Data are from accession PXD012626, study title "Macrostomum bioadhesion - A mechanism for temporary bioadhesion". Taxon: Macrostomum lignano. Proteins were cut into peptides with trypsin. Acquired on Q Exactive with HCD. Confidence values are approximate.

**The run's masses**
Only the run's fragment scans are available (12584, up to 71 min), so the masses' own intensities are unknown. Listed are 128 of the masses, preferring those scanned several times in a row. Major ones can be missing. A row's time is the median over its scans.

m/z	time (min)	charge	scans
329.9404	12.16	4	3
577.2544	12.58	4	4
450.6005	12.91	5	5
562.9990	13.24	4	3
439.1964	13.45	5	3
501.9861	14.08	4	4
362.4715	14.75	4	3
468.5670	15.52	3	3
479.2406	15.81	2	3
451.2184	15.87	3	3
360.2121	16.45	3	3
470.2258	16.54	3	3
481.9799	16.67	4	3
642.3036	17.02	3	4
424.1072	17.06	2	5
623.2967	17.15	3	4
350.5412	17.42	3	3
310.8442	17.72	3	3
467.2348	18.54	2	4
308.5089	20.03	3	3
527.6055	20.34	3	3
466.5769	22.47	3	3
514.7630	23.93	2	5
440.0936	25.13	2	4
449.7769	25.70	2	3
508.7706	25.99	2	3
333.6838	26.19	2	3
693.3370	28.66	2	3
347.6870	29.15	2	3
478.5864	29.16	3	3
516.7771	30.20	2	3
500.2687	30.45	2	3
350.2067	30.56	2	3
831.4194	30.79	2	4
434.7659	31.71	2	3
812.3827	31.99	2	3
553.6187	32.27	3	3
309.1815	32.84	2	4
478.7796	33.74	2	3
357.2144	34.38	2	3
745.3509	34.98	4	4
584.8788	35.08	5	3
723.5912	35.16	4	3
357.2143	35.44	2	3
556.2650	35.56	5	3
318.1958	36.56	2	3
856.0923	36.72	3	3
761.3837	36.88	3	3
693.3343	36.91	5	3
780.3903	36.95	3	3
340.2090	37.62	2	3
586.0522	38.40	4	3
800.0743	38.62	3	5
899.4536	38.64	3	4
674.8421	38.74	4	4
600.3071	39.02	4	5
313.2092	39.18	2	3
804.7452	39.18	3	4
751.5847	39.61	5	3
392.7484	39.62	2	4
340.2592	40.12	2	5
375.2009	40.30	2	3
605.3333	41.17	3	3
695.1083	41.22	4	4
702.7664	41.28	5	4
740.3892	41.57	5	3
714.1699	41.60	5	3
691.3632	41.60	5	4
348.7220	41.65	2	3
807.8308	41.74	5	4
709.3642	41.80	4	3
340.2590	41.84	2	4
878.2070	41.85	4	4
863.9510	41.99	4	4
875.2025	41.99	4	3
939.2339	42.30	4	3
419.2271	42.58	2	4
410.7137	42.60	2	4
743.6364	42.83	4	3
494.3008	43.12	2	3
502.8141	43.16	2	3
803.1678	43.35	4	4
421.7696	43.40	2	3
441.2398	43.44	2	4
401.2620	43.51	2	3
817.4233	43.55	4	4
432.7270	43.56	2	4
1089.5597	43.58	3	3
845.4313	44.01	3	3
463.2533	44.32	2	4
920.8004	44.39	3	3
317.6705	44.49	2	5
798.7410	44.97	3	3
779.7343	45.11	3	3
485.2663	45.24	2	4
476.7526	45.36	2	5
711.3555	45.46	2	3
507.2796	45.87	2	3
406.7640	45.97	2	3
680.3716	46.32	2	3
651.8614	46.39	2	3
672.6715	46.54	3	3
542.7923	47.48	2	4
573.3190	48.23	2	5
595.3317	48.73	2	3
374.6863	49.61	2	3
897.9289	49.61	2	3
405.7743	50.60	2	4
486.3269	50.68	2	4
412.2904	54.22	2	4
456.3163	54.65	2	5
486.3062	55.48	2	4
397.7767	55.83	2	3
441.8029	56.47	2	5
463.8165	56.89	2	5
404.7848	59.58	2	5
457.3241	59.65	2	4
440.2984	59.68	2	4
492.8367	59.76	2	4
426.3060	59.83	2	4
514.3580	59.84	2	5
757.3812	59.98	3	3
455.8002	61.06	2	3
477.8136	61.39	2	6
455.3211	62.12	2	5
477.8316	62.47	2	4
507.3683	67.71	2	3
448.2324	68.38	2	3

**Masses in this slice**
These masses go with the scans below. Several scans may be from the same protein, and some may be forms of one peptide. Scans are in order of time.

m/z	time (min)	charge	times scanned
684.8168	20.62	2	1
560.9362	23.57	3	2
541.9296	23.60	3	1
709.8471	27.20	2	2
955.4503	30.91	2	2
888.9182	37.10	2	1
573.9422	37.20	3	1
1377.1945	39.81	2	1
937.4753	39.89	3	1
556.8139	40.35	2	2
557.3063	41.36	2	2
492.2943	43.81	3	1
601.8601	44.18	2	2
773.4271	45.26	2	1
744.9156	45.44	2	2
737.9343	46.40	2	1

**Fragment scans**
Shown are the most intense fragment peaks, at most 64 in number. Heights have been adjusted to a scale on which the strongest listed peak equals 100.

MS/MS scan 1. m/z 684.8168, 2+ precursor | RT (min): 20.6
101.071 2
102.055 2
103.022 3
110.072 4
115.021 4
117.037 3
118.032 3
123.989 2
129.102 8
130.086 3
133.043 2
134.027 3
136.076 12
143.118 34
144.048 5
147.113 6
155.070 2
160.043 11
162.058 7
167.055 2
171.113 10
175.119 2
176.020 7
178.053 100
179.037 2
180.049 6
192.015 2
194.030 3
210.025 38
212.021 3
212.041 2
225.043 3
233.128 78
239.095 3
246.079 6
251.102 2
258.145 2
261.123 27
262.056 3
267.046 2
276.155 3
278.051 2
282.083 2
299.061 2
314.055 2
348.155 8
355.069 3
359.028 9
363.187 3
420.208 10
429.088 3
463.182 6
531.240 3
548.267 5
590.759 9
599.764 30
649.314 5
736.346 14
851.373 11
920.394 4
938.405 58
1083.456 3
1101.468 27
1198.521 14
Assigned peaks: imm Q 101.071 | imm E 102.055 | y1-H2O 129.102 | y1-NH3 130.086 | imm Y 136.076 | a2 143.118 | y1 147.113 | b2 171.113 | internal PY-CO 233.128 | internal YS 251.102 | y2-H2O 258.145 | internal PY 261.123 | y2 276.155 | internal PYS 348.155 | y3 363.187 | y4 420.208 | internal PYSD 463.182 | y5-NH3 531.240 | y5 548.267 | y11-H2O++ 590.759 | y11++ 599.764 | y6 649.314 | y7 736.346 | y8 851.373 | y9-H2O 920.394 | y9 938.405 | y10-H2O 1083.456 | y10 1101.468 | y11 1198.521
Proposed peptides:
- AVPYSDSTQGSEK | 0.99

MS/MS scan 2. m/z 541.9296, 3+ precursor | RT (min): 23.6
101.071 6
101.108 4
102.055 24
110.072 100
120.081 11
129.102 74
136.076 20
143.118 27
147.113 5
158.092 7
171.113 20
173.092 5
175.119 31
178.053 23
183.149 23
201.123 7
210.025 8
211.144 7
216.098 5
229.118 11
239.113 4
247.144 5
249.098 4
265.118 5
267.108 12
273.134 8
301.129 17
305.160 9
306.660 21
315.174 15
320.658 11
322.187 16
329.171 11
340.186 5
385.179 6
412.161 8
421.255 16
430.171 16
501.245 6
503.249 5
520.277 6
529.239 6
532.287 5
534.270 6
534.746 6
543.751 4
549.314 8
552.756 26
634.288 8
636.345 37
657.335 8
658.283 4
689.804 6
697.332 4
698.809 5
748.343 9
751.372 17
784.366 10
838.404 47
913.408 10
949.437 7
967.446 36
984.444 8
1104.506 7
Assigned peaks: imm Q 101.071 | a1 101.108 | imm E 102.055 | imm H 110.072 | imm F 120.081 | imm Y 136.076 | y1-NH3 158.092 | y1 175.119 | internal VE-CO 201.123 | b2-NH3 211.144 | internal SQ 216.098 | internal VE 229.118 | internal HE-CO 239.113 | internal VF 247.144 | internal HE-H2O 249.098 | internal HE 267.108 | internal YH-CO 273.134 | internal YH 301.129 | y2-NH3 305.160 | b5-NH3++ 320.658 | y2 322.187 | b5++ 329.171 | b3-NH3 340.186 | b6-NH3++ 385.179 | internal EYH-H2O 412.161 | y3 421.255 | internal EYH 430.171 | b4-NH3 503.249 | b4 520.277 | internal VEYH 529.239 | y4-NH3 532.287 | y9-H2O++ 543.751 | y4 549.314 | y9++ 552.756 | y10++ 634.288 | y5 636.345 | b5 657.335 | y11-H2O++ 689.804 | y11++ 698.809 | y12++ 748.343 | y6 751.372 | y7 838.404 | y8-H2O 949.437 | y8 967.446 | y9 1104.506
Proposed peptides:
- KVEYHESDSQVFR | 0.99

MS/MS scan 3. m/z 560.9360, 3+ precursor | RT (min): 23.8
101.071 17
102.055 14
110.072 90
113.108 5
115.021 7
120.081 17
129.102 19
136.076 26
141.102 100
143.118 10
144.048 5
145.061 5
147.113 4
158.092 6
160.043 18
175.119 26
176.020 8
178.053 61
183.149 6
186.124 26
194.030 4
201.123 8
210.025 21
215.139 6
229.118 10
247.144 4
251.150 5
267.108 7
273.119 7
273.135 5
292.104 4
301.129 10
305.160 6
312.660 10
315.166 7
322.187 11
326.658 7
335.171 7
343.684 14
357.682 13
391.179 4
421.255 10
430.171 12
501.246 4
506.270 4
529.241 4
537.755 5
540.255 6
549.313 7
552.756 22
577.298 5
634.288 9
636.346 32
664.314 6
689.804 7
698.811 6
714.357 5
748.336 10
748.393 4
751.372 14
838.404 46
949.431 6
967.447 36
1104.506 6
Compared with scan 2, the neutral mass is about 57.02 Da heavier. The peaks in common include that scan's y5, y6, y7, y8, y9, y9++, y10++ and y11++. Moved by the same mass, divided by the ion's charge: that scan's b4 to 577.298, b5 to 714.357, b5++ to 357.682.
Assigned peaks: imm Q 101.071 | imm E 102.055 | imm H 110.072 | imm F 120.081 | imm Y 136.076 | y1-NH3 158.092 | y1 175.119 | b1 186.124 | internal VE-CO 201.123 | internal VE 229.118 | internal VF 247.144 | internal HE 267.108 | internal YH-CO 273.135 | internal YH 301.129 | y2-NH3 305.160 | internal SQV 315.166 | y2 322.187 | b5++ 357.682 | y3 421.255 | internal EYH 430.171 | internal VEYH 529.241 | y4 549.313 | y9++ 552.756 | b4 577.298 | y10++ 634.288 | y5 636.346 | y11-H2O++ 689.804 | y11++ 698.811 | b5 714.357 | y6 751.372 | y7 838.404 | y8-H2O 949.431 | y8 967.447 | y9 1104.506
Proposed peptides:
- [Carbamidomethyl]-KVEYHESDSQVFR | 0.80
- K[Carbamidomethyl]VEYHESDSQVFR | 0.10
The site of the modification is ambiguous.

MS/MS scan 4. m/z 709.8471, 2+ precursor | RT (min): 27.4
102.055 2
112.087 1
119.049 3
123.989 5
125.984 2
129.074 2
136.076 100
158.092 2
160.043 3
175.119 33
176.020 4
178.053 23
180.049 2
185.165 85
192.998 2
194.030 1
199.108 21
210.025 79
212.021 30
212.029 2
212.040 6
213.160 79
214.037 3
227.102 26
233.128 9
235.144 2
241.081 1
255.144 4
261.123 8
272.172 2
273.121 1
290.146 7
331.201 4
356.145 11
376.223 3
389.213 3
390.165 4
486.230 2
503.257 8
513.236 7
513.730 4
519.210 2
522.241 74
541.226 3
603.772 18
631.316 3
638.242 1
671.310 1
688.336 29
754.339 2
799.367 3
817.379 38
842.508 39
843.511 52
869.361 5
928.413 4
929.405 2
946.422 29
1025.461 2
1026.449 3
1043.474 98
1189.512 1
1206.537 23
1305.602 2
Assigned peaks: imm E 102.055 | imm R-NH3 112.087 | imm Y 136.076 | y1-NH3 158.092 | y1 175.119 | a2 185.165 | internal PE-CO 199.108 | b2 213.160 | internal PE 227.102 | internal YP-CO 233.128 | internal YP 261.123 | y2-NH3 273.121 | y2 290.146 | internal PEE 356.145 | b3 376.223 | y3 389.213 | internal YPE 390.165 | y4-NH3 486.230 | y4 503.257 | y9-H2O++ 513.236 | y9-NH3++ 513.730 | internal YPEE 519.210 | y9++ 522.241 | internal PEEGQ 541.226 | y10++ 603.772 | y5 631.316 | y6-NH3 671.310 | y6 688.336 | y7-H2O 799.367 | y7 817.379 | y8-H2O 928.413 | y8 946.422 | y9-H2O 1025.461 | y9-NH3 1026.449 | y9 1043.474 | y10-NH3 1189.512 | y10 1206.537 | y11 1305.602
Proposed peptides:
- LVYPEEGQNVDR | 0.99

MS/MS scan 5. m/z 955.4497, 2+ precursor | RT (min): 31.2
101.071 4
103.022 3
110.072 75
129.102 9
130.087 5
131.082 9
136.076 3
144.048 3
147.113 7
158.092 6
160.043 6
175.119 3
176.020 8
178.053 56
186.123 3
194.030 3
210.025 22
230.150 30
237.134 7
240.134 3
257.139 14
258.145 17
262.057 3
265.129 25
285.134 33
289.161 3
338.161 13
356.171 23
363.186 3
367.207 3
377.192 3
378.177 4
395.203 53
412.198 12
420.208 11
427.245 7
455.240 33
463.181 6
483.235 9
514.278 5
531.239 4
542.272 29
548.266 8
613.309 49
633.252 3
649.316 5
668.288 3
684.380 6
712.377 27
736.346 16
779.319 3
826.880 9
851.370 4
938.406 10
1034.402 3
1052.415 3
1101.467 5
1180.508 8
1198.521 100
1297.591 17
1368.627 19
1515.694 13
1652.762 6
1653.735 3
Against scan 1, the neutral mass is about 541.27 Da heavier. The peaks in common include that scan's y4, y5, y6, y7, y8, y9, y10 and y11. Shifted by that mass: scan 1's b2 to 712.377 (b6 here).
Assigned peaks: imm Q 101.071 | imm H 110.072 | y1-H2O 129.102 | y1-NH3 130.087 | a1 131.082 | imm Y 136.076 | y1 147.113 | a2 230.150 | internal VH 237.134 | b2-H2O 240.134 | internal HF-CO 257.139 | b2 258.145 | internal HF 285.134 | internal HFA 356.171 | y3 363.186 | a3 367.207 | b3-H2O 377.192 | b3 395.203 | y4 420.208 | internal VHFA 455.240 | internal PYSD 463.181 | a4 514.278 | y5-NH3 531.239 | b4 542.272 | y5 548.266 | b5 613.309 | y6 649.316 | a6 684.380 | b6 712.377 | y7 736.346 | y15++ 826.880 | y8 851.370 | y9 938.406 | y10 1101.467 | y11-H2O 1180.508 | y11 1198.521 | y12 1297.591 | y13 1368.627 | y14 1515.694 | y15 1652.762
Proposed peptides:
- [Carbamidomethyl]-TVHFAVPYSDSTQGSEK | 0.75

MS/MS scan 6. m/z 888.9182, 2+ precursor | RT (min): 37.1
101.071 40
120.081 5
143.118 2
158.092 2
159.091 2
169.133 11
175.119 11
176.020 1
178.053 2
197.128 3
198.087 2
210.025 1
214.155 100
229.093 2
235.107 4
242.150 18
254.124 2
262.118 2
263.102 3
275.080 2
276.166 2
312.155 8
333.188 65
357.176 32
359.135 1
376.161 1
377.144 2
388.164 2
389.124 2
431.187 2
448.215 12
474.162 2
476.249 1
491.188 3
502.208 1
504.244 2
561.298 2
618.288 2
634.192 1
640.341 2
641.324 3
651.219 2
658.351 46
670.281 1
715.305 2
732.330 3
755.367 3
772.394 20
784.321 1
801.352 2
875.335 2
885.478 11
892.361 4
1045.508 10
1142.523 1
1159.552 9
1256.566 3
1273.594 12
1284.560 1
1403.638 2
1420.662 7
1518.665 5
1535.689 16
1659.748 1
Assigned peaks: a1 101.071 | imm F 120.081 | y1-NH3 158.092 | y1 175.119 | a2 214.155 | internal NN 229.093 | internal DF-CO 235.107 | b2 242.150 | internal FN 262.118 | internal DF 263.102 | internal NC[Carbamidomethyl] 275.080 | y2 276.166 | y3 333.188 | b3 357.176 | internal FNN 376.161 | internal DFN 377.144 | internal NC[Carbamidomethyl]L 388.164 | internal NNC[Carbamidomethyl] 389.124 | y4-NH3 431.187 | y4 448.215 | a4 476.249 | internal DFNN 491.188 | internal NNC[Carbamidomethyl]L 502.208 | b4 504.244 | y5 561.298 | b5 618.288 | y6-H2O 640.341 | y6-NH3 641.324 | y6 658.351 | b6-NH3 715.305 | b6 732.330 | y7-NH3 755.367 | y7 772.394 | b7-NH3 875.335 | y8 885.478 | b7 892.361 | y9 1045.508 | y10-NH3 1142.523 | y10 1159.552 | y11-NH3 1256.566 | y11 1273.594 | y12-NH3 1403.638 | y12 1420.662 | y13-NH3 1518.665 | y13 1535.689
Proposed peptides:
- [Carbamidomethyl]-AIDFNNC[Carbamidomethyl]LNPIDGTR | 0.65

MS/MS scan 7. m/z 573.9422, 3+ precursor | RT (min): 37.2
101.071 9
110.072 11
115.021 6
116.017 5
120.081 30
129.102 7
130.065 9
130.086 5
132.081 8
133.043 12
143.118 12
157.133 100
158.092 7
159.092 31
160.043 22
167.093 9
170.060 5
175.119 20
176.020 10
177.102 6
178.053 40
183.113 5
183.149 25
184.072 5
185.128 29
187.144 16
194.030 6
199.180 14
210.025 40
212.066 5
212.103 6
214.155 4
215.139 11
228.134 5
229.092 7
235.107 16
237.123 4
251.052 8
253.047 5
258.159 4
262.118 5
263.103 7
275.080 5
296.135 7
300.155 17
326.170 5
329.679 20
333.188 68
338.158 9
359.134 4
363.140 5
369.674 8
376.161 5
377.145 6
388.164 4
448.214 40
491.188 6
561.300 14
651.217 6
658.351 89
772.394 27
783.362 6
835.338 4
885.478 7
Assigned peaks: imm F 120.081 | imm C(cam) 133.043 | a2 157.133 | y1-NH3 158.092 | y1 175.119 | b2 185.128 | internal NP 212.103 | internal LN 228.134 | internal NN 229.092 | internal DF-CO 235.107 | y2-H2O 258.159 | internal FN 262.118 | internal DF 263.103 | internal NC[Carbamidomethyl] 275.080 | b3 300.155 | internal PID 326.170 | y6++ 329.679 | y3 333.188 | internal FNN 376.161 | internal DFN 377.145 | internal NC[Carbamidomethyl]L 388.164 | y4 448.214 | internal DFNN 491.188 | y5 561.300 | y6 658.351 | y7 772.394 | b7 835.338 | y8 885.478
Proposed peptides:
- AIDFNNC[Carbamidomethyl]LNPIDGTR | 0.99

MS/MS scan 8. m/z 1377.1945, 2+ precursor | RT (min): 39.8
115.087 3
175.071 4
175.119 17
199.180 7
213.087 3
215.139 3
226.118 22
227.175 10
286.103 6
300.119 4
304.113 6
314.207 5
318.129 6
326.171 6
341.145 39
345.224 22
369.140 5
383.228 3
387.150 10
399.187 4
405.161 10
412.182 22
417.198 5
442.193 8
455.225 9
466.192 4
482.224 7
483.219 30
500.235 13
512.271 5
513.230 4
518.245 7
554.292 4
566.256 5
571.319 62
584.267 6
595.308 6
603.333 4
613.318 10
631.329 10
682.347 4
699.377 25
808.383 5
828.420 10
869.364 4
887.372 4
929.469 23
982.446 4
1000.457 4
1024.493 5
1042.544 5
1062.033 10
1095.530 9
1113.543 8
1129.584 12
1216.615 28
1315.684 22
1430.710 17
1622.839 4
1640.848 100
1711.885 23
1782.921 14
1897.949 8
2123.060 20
Assigned peaks: internal SS 175.071 | y1 175.119 | a2 199.180 | internal LT 215.139 | internal PQ 226.118 | b2 227.175 | internal SSE-H2O 286.103 | internal SET-H2O 300.119 | internal SSE 304.113 | b3 314.207 | internal SET 318.129 | internal PID 326.171 | internal PQD 341.145 | y3 345.224 | b4-H2O 383.228 | internal SSET 405.161 | internal PQDA 412.182 | internal LSSE 417.198 | internal TPQD 442.193 | internal PQDAA 483.219 | b5-H2O 512.271 | y5-NH3 554.292 | y5 571.319 | a6 603.333 | b6-H2O 613.318 | b6 631.329 | y6-NH3 682.347 | y6 699.377 | y7 828.420 | y8 929.469 | b10-H2O 1024.493 | y9 1042.544 | y20++ 1062.033 | b11-H2O 1095.530 | b11 1113.543 | y10 1129.584 | y11 1216.615 | y12 1315.684 | y13 1430.710 | y15-H2O 1622.839 | y15 1640.848 | y16 1711.885 | y17 1782.921 | y18 1897.949 | y20 2123.060
Proposed peptides:
- LLSSETPQDAAPIDVSSLTEQPEGIR | 0.99

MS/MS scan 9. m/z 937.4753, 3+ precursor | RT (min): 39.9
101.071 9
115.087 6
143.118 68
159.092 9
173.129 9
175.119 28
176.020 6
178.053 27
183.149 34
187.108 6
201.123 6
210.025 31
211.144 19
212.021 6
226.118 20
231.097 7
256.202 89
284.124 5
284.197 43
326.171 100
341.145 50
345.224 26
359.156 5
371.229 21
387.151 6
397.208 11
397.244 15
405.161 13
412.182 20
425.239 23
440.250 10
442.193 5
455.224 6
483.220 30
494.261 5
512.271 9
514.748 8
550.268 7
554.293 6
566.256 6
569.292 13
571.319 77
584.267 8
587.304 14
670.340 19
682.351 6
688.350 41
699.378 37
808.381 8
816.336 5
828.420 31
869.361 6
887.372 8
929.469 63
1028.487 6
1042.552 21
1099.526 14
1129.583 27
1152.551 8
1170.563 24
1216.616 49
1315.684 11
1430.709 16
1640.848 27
Relative to scan 8, this peptide measures about 57.03 Da heavier. Recurring here: that scan's y7, y8, y9, y10, y11, y12, y13 and y15. Shifted by that mass: that scan's b2 to 284.197, b3 to 371.229, b6 to 688.350, b11 to 1170.563.
Assigned peaks: imm Q 101.071 | a1 143.118 | internal LS-CO 173.129 | y1 175.119 | internal PI-CO 183.149 | internal VS 187.108 | internal LS 201.123 | internal PI 211.144 | internal PQ 226.118 | internal ET 231.097 | a2 256.202 | internal PEG 284.124 | b2 284.197 | internal PID 326.171 | internal PQD 341.145 | y3 345.224 | internal TEQ 359.156 | b3 371.229 | internal APID 397.208 | internal SSET 405.161 | internal PQDA 412.182 | internal PIDV 425.239 | b4-H2O 440.250 | internal TPQD 442.193 | internal PQDAA 483.220 | internal PIDVS 512.271 | y5-NH3 554.293 | b5-H2O 569.292 | y5 571.319 | b5 587.304 | b6-H2O 670.340 | y6-NH3 682.351 | b6 688.350 | y6 699.378 | y7 828.420 | y8 929.469 | b9 1028.487 | y9 1042.552 | b10 1099.526 | y10 1129.583 | b11-H2O 1152.551 | b11 1170.563 | y11 1216.616 | y12 1315.684 | y13 1430.709 | y15 1640.848
Proposed peptides:
- [Carbamidomethyl]-LLSSETPQDAAPIDVSSLTEQPEGIR | 0.70

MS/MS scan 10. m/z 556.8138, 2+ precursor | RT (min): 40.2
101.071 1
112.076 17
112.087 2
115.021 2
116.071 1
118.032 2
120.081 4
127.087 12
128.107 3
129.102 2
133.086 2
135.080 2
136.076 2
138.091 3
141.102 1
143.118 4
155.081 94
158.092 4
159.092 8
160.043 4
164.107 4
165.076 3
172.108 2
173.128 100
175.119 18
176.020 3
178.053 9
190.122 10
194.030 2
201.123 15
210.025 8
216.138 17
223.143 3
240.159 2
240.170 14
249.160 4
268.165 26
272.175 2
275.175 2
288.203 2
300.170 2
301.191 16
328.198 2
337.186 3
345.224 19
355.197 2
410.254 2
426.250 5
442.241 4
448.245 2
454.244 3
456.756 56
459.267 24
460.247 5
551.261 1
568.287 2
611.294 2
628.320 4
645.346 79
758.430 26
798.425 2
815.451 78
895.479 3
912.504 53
Assigned peaks: imm R-NH3 112.087 | internal PG-CO 127.087 | internal PG 155.081 | y1-NH3 158.092 | imm W 159.092 | a2 173.128 | y1 175.119 | b2 201.123 | internal LPG 268.165 | internal IW-CO 272.175 | y2 288.203 | internal IW 300.170 | y3-NH3 328.198 | b4-H2O 337.186 | y3 345.224 | b4 355.197 | y4-NH3 442.241 | y8-NH3++ 448.245 | internal PGIW 454.244 | y8++ 456.756 | y4 459.267 | internal PGIWN 568.287 | y5-NH3 628.320 | y5 645.346 | y6 758.430 | y7-NH3 798.425 | y7 815.451 | y8-NH3 895.479 | y8 912.504
Proposed peptides:
- SLPGIWNGLR | 0.99

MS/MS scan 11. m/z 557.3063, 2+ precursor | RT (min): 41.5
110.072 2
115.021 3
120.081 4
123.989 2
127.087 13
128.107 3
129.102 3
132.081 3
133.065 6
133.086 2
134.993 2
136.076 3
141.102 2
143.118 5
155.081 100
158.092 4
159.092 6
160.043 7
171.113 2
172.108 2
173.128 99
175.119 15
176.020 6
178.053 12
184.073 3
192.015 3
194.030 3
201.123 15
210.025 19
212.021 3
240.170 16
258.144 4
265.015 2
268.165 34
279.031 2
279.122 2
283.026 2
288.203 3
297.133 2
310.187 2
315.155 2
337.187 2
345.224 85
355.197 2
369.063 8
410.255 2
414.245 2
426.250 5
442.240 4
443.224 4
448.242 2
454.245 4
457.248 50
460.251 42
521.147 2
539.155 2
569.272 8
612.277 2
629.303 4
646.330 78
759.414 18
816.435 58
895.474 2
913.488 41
Against scan 10, the neutral mass is about 0.98 Da heavier. Shared peaks include that scan's b2, b4, y1, y2 and y3. Shifted by that mass: that scan's y4 to 460.251, y5 to 646.330, y6 to 759.414, y7 to 816.435, y8 to 913.488.
Assigned peaks: internal PG-CO 127.087 | internal GI-CO 143.118 | internal PG 155.081 | y1-NH3 158.092 | imm W 159.092 | internal GI 171.113 | a2 173.128 | y1 175.119 | b2 201.123 | internal LPG 268.165 | y2 288.203 | y5-NH3++ 315.155 | b4-H2O 337.187 | y3 345.224 | b4 355.197 | y4-H2O 442.240 | y4-NH3 443.224 | internal PGIW 454.245 | y8++ 457.248 | y4 460.251 | internal PGIWN[Deamidated] 569.272 | y5-NH3 629.303 | y5 646.330 | y6 759.414 | y7 816.435 | y8 913.488
Proposed peptides:
- SLPGIWN[Deamidated]GLR | 0.99

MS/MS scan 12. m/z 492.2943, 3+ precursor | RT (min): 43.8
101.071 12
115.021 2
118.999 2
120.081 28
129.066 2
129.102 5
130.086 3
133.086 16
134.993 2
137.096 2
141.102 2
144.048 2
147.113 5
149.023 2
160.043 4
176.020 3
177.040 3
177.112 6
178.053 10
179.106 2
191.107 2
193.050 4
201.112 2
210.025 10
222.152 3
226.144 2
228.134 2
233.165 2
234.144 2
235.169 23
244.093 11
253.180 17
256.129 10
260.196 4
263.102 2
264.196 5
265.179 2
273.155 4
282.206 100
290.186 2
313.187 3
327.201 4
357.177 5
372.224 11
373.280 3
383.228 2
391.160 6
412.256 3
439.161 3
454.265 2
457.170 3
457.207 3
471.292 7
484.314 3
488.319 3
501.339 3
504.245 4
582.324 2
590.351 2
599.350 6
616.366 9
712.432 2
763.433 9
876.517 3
Assigned peaks: imm Q 101.071 | imm F 120.081 | y1-H2O 129.102 | y1-NH3 130.086 | y1 147.113 | b2-NH3 256.129 | y2 260.196 | b2 273.155 | internal VVQ 327.201 | internal DQL 357.177 | b3 372.224 | y3 373.280 | internal FDQ 391.160 | b4-NH3 454.265 | b4 471.292 | y4-NH3 484.314 | y4 501.339 | internal QLFD 504.245 | b5-NH3 582.324 | b5 599.350 | y5 616.366 | b6 712.432 | y6 763.433 | y7 876.517
Proposed peptides:
- [Carbamidomethyl]-SKVVQLFDQLLK | 0.70
- SK[Carbamidomethyl]VVQLFDQLLK | 0.05
The site of the modification is ambiguous.

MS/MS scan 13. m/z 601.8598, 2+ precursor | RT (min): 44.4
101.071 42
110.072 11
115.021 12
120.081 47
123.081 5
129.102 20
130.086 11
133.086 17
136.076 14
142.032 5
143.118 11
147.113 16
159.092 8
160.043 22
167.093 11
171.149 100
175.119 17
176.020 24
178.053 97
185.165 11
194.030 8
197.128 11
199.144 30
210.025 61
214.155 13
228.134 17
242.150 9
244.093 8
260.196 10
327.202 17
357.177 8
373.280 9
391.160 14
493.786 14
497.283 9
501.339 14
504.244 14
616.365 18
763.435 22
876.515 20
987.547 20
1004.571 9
Assigned peaks: imm Q 101.071 | imm F 120.081 | y1-H2O 129.102 | y1-NH3 130.086 | y1 147.113 | a2 171.149 | b2 199.144 | internal QL-CO 214.155 | internal VQ 228.134 | internal QL 242.150 | internal DQ 244.093 | y2 260.196 | b3 327.202 | internal DQL 357.177 | y3 373.280 | internal FDQ 391.160 | y8-H2O++ 493.786 | y4 501.339 | internal QLFD 504.244 | y5 616.365 | y6 763.435 | y7 876.515 | y8-NH3 987.547 | y8 1004.571
Proposed peptides:
- VVQLFDQLLK | 0.99

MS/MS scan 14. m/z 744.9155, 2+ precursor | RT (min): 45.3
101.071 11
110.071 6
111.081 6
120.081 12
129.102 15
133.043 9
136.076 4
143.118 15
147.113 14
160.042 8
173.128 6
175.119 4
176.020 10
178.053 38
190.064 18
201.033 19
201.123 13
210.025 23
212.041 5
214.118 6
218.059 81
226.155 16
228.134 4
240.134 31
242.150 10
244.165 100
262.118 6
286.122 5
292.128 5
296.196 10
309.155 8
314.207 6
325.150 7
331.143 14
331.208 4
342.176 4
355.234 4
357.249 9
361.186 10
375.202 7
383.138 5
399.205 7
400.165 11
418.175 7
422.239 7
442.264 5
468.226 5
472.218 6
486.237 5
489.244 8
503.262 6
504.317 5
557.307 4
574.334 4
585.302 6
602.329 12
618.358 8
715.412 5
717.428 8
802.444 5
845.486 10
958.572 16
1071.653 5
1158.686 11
Assigned peaks: imm Q 101.071 | imm F 120.081 | y1-H2O 129.102 | imm C(cam) 133.043 | y1 147.113 | internal LS-CO 173.128 | a2 190.064 | internal LS 201.123 | internal VN 214.118 | b2 218.059 | y2-H2O 226.155 | internal QV 228.134 | internal LQ 242.150 | y2 244.165 | internal NF 262.118 | internal LSL-H2O 296.196 | internal LSL 314.207 | b3 331.143 | internal QVN 342.176 | internal LLQ 355.234 | y3 357.249 | internal VNF 361.186 | internal NFI 375.202 | b4-H2O 400.165 | b4 418.175 | internal SLLQ 442.264 | internal QVNF 489.244 | y4 504.317 | y5 618.358 | y6 717.428 | y7 845.486 | y8 958.572 | y9 1071.653 | y10 1158.686
Proposed peptides:
- GC[Carbamidomethyl]LSLLQVNFIPK | 0.99

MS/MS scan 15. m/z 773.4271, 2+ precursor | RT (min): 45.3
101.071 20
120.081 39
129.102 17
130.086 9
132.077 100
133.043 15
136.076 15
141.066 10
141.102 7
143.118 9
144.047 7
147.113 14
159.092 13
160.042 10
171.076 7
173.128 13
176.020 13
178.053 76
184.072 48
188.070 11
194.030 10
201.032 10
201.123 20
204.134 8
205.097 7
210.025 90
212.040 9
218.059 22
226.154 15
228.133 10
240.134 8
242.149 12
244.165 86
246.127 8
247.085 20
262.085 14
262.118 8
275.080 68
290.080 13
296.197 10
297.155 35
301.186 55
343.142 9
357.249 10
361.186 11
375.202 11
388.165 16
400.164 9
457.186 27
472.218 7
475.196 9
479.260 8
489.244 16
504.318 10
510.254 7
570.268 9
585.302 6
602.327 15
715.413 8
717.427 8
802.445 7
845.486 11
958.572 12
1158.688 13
Against scan 14, this peptide measures about 57.02 Da heavier. Recurring here: scan 14's y1, y2, y3, y4, y6, y7, y8 and y10. Shifted by that mass: that scan's b2 to 275.080, b3 to 388.165, b4 to 475.196.
Assigned peaks: imm Q 101.071 | imm F 120.081 | y1-H2O 129.102 | y1-NH3 130.086 | imm C(cam) 133.043 | y1 147.113 | y2-H2O 226.154 | y2 244.165 | a2 247.085 | b2 275.080 | y3 357.249 | internal VNF 361.186 | internal NFI 375.202 | b3 388.165 | b4-H2O 457.186 | b4 475.196 | internal QVNF 489.244 | y4 504.318 | b5-H2O 570.268 | y6 717.427 | y7 845.486 | y8 958.572 | y10 1158.688
Proposed peptides:
- [Carbamidomethyl]-GC[Carbamidomethyl]LSLLQVNFIPK | 0.70

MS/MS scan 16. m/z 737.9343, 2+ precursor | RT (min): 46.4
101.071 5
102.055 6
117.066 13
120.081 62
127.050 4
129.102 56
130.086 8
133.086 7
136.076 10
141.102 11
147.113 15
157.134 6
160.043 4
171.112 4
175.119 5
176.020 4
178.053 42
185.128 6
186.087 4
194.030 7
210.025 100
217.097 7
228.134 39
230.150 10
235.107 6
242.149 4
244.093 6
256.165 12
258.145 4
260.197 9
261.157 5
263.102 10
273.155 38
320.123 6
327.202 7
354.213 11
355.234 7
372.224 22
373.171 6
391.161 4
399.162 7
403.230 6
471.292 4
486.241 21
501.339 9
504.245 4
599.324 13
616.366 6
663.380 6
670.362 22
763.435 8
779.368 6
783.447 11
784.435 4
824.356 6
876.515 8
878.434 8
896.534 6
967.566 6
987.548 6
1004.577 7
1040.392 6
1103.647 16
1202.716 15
Relative to scan 13, this peptide measures about 272.15 Da heavier. The peaks in common include that scan's y1, y2, y4, y5, y6, y7 and y8. Shifted by that mass: scan 13's b2 to 471.292 (b4 here).
Assigned peaks: imm Q 101.071 | a1 117.066 | imm F 120.081 | y1-H2O 129.102 | y1-NH3 130.086 | y1 147.113 | y2 260.197 | b2 273.155 | internal VVQ 327.202 | b3-H2O 354.213 | internal QLL 355.234 | b3 372.224 | internal FDQ 391.161 | b4 471.292 | y4 501.339 | internal QLFD 504.245 | y5 616.366 | y6 763.435 | y7 876.515 | y8-NH3 987.548 | y8 1004.577 | y9 1103.647 | y10 1202.716
Proposed peptides:
- [Carbamidomethyl]-SKVVQLFDQLLK | 0.50
- SK[Carbamidomethyl]VVQLFDQLLK | 0.20
The site of the modification is ambiguous.

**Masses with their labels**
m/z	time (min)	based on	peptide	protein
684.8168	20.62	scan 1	AVPYSDSTQGSEK	Vitellogenin domain-containing protein (A0A1I8JCU4)
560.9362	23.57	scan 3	[Carbamidomethyl]-KVEYHESDSQVFR (site uncertain)	Vitellogenin domain-containing protein (A0A1I8JCU4)
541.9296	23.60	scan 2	KVEYHESDSQVFR	Vitellogenin domain-containing protein (A0A1I8JCU4)
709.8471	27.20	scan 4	LVYPEEGQNVDR	Vitellogenin domain-containing protein (A0A1I8JCU4)
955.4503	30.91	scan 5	[Carbamidomethyl]-TVHFAVPYSDSTQGSEK (uncertain)	Vitellogenin domain-containing protein (A0A1I8JCU4), if the peptide is right
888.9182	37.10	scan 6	[Carbamidomethyl]-AIDFNNC[Carbamidomethyl]LNPIDGTR (uncertain)	Vitellogenin domain-containing protein (A0A1I8JCU4), if the peptide is right
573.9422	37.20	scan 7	AIDFNNC[Carbamidomethyl]LNPIDGTR	Vitellogenin domain-containing protein (A0A1I8JCU4)
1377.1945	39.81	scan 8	LLSSETPQDAAPIDVSSLTEQPEGIR	Vitellogenin domain-containing protein (A0A1I8JCU4)
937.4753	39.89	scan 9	[Carbamidomethyl]-LLSSETPQDAAPIDVSSLTEQPEGIR (uncertain)	Vitellogenin domain-containing protein (A0A1I8JCU4), if the peptide is right
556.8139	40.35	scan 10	SLPGIWNGLR	Vitellogenin domain-containing protein (A0A1I8JCU4)
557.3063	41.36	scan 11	SLPGIWN[Deamidated]GLR	Vitellogenin domain-containing protein (A0A1I8JCU4)
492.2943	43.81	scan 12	[Carbamidomethyl]-SKVVQLFDQLLK (uncertain)	Vitellogenin domain-containing protein (A0A1I8JCU4), if the peptide is right
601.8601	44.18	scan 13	VVQLFDQLLK	Vitellogenin domain-containing protein (A0A1I8JCU4)
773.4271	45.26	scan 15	[Carbamidomethyl]-GC[Carbamidomethyl]LSLLQVNFIPK (uncertain)	Vitellogenin domain-containing protein (A0A1I8JCU4), if the peptide is right
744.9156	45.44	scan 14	GC[Carbamidomethyl]LSLLQVNFIPK	Vitellogenin domain-containing protein (A0A1I8JCU4)
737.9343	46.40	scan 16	[Carbamidomethyl]-SKVVQLFDQLLK (uncertain)	Vitellogenin domain-containing protein (A0A1I8JCU4), if the peptide is right

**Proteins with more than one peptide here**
- Scans 1, 2, 3, 4, 7, 8, 10, 11, 13 and 14: 8 peptides of Vitellogenin domain-containing protein (A0A1I8JCU4). These scans cover residues 155-167, 200-212, 216-240, 287-299, 308-345 and 352-361 of its 2081 residues. Scans 5, 6, 9, 12, 15 and 16 may belong here too.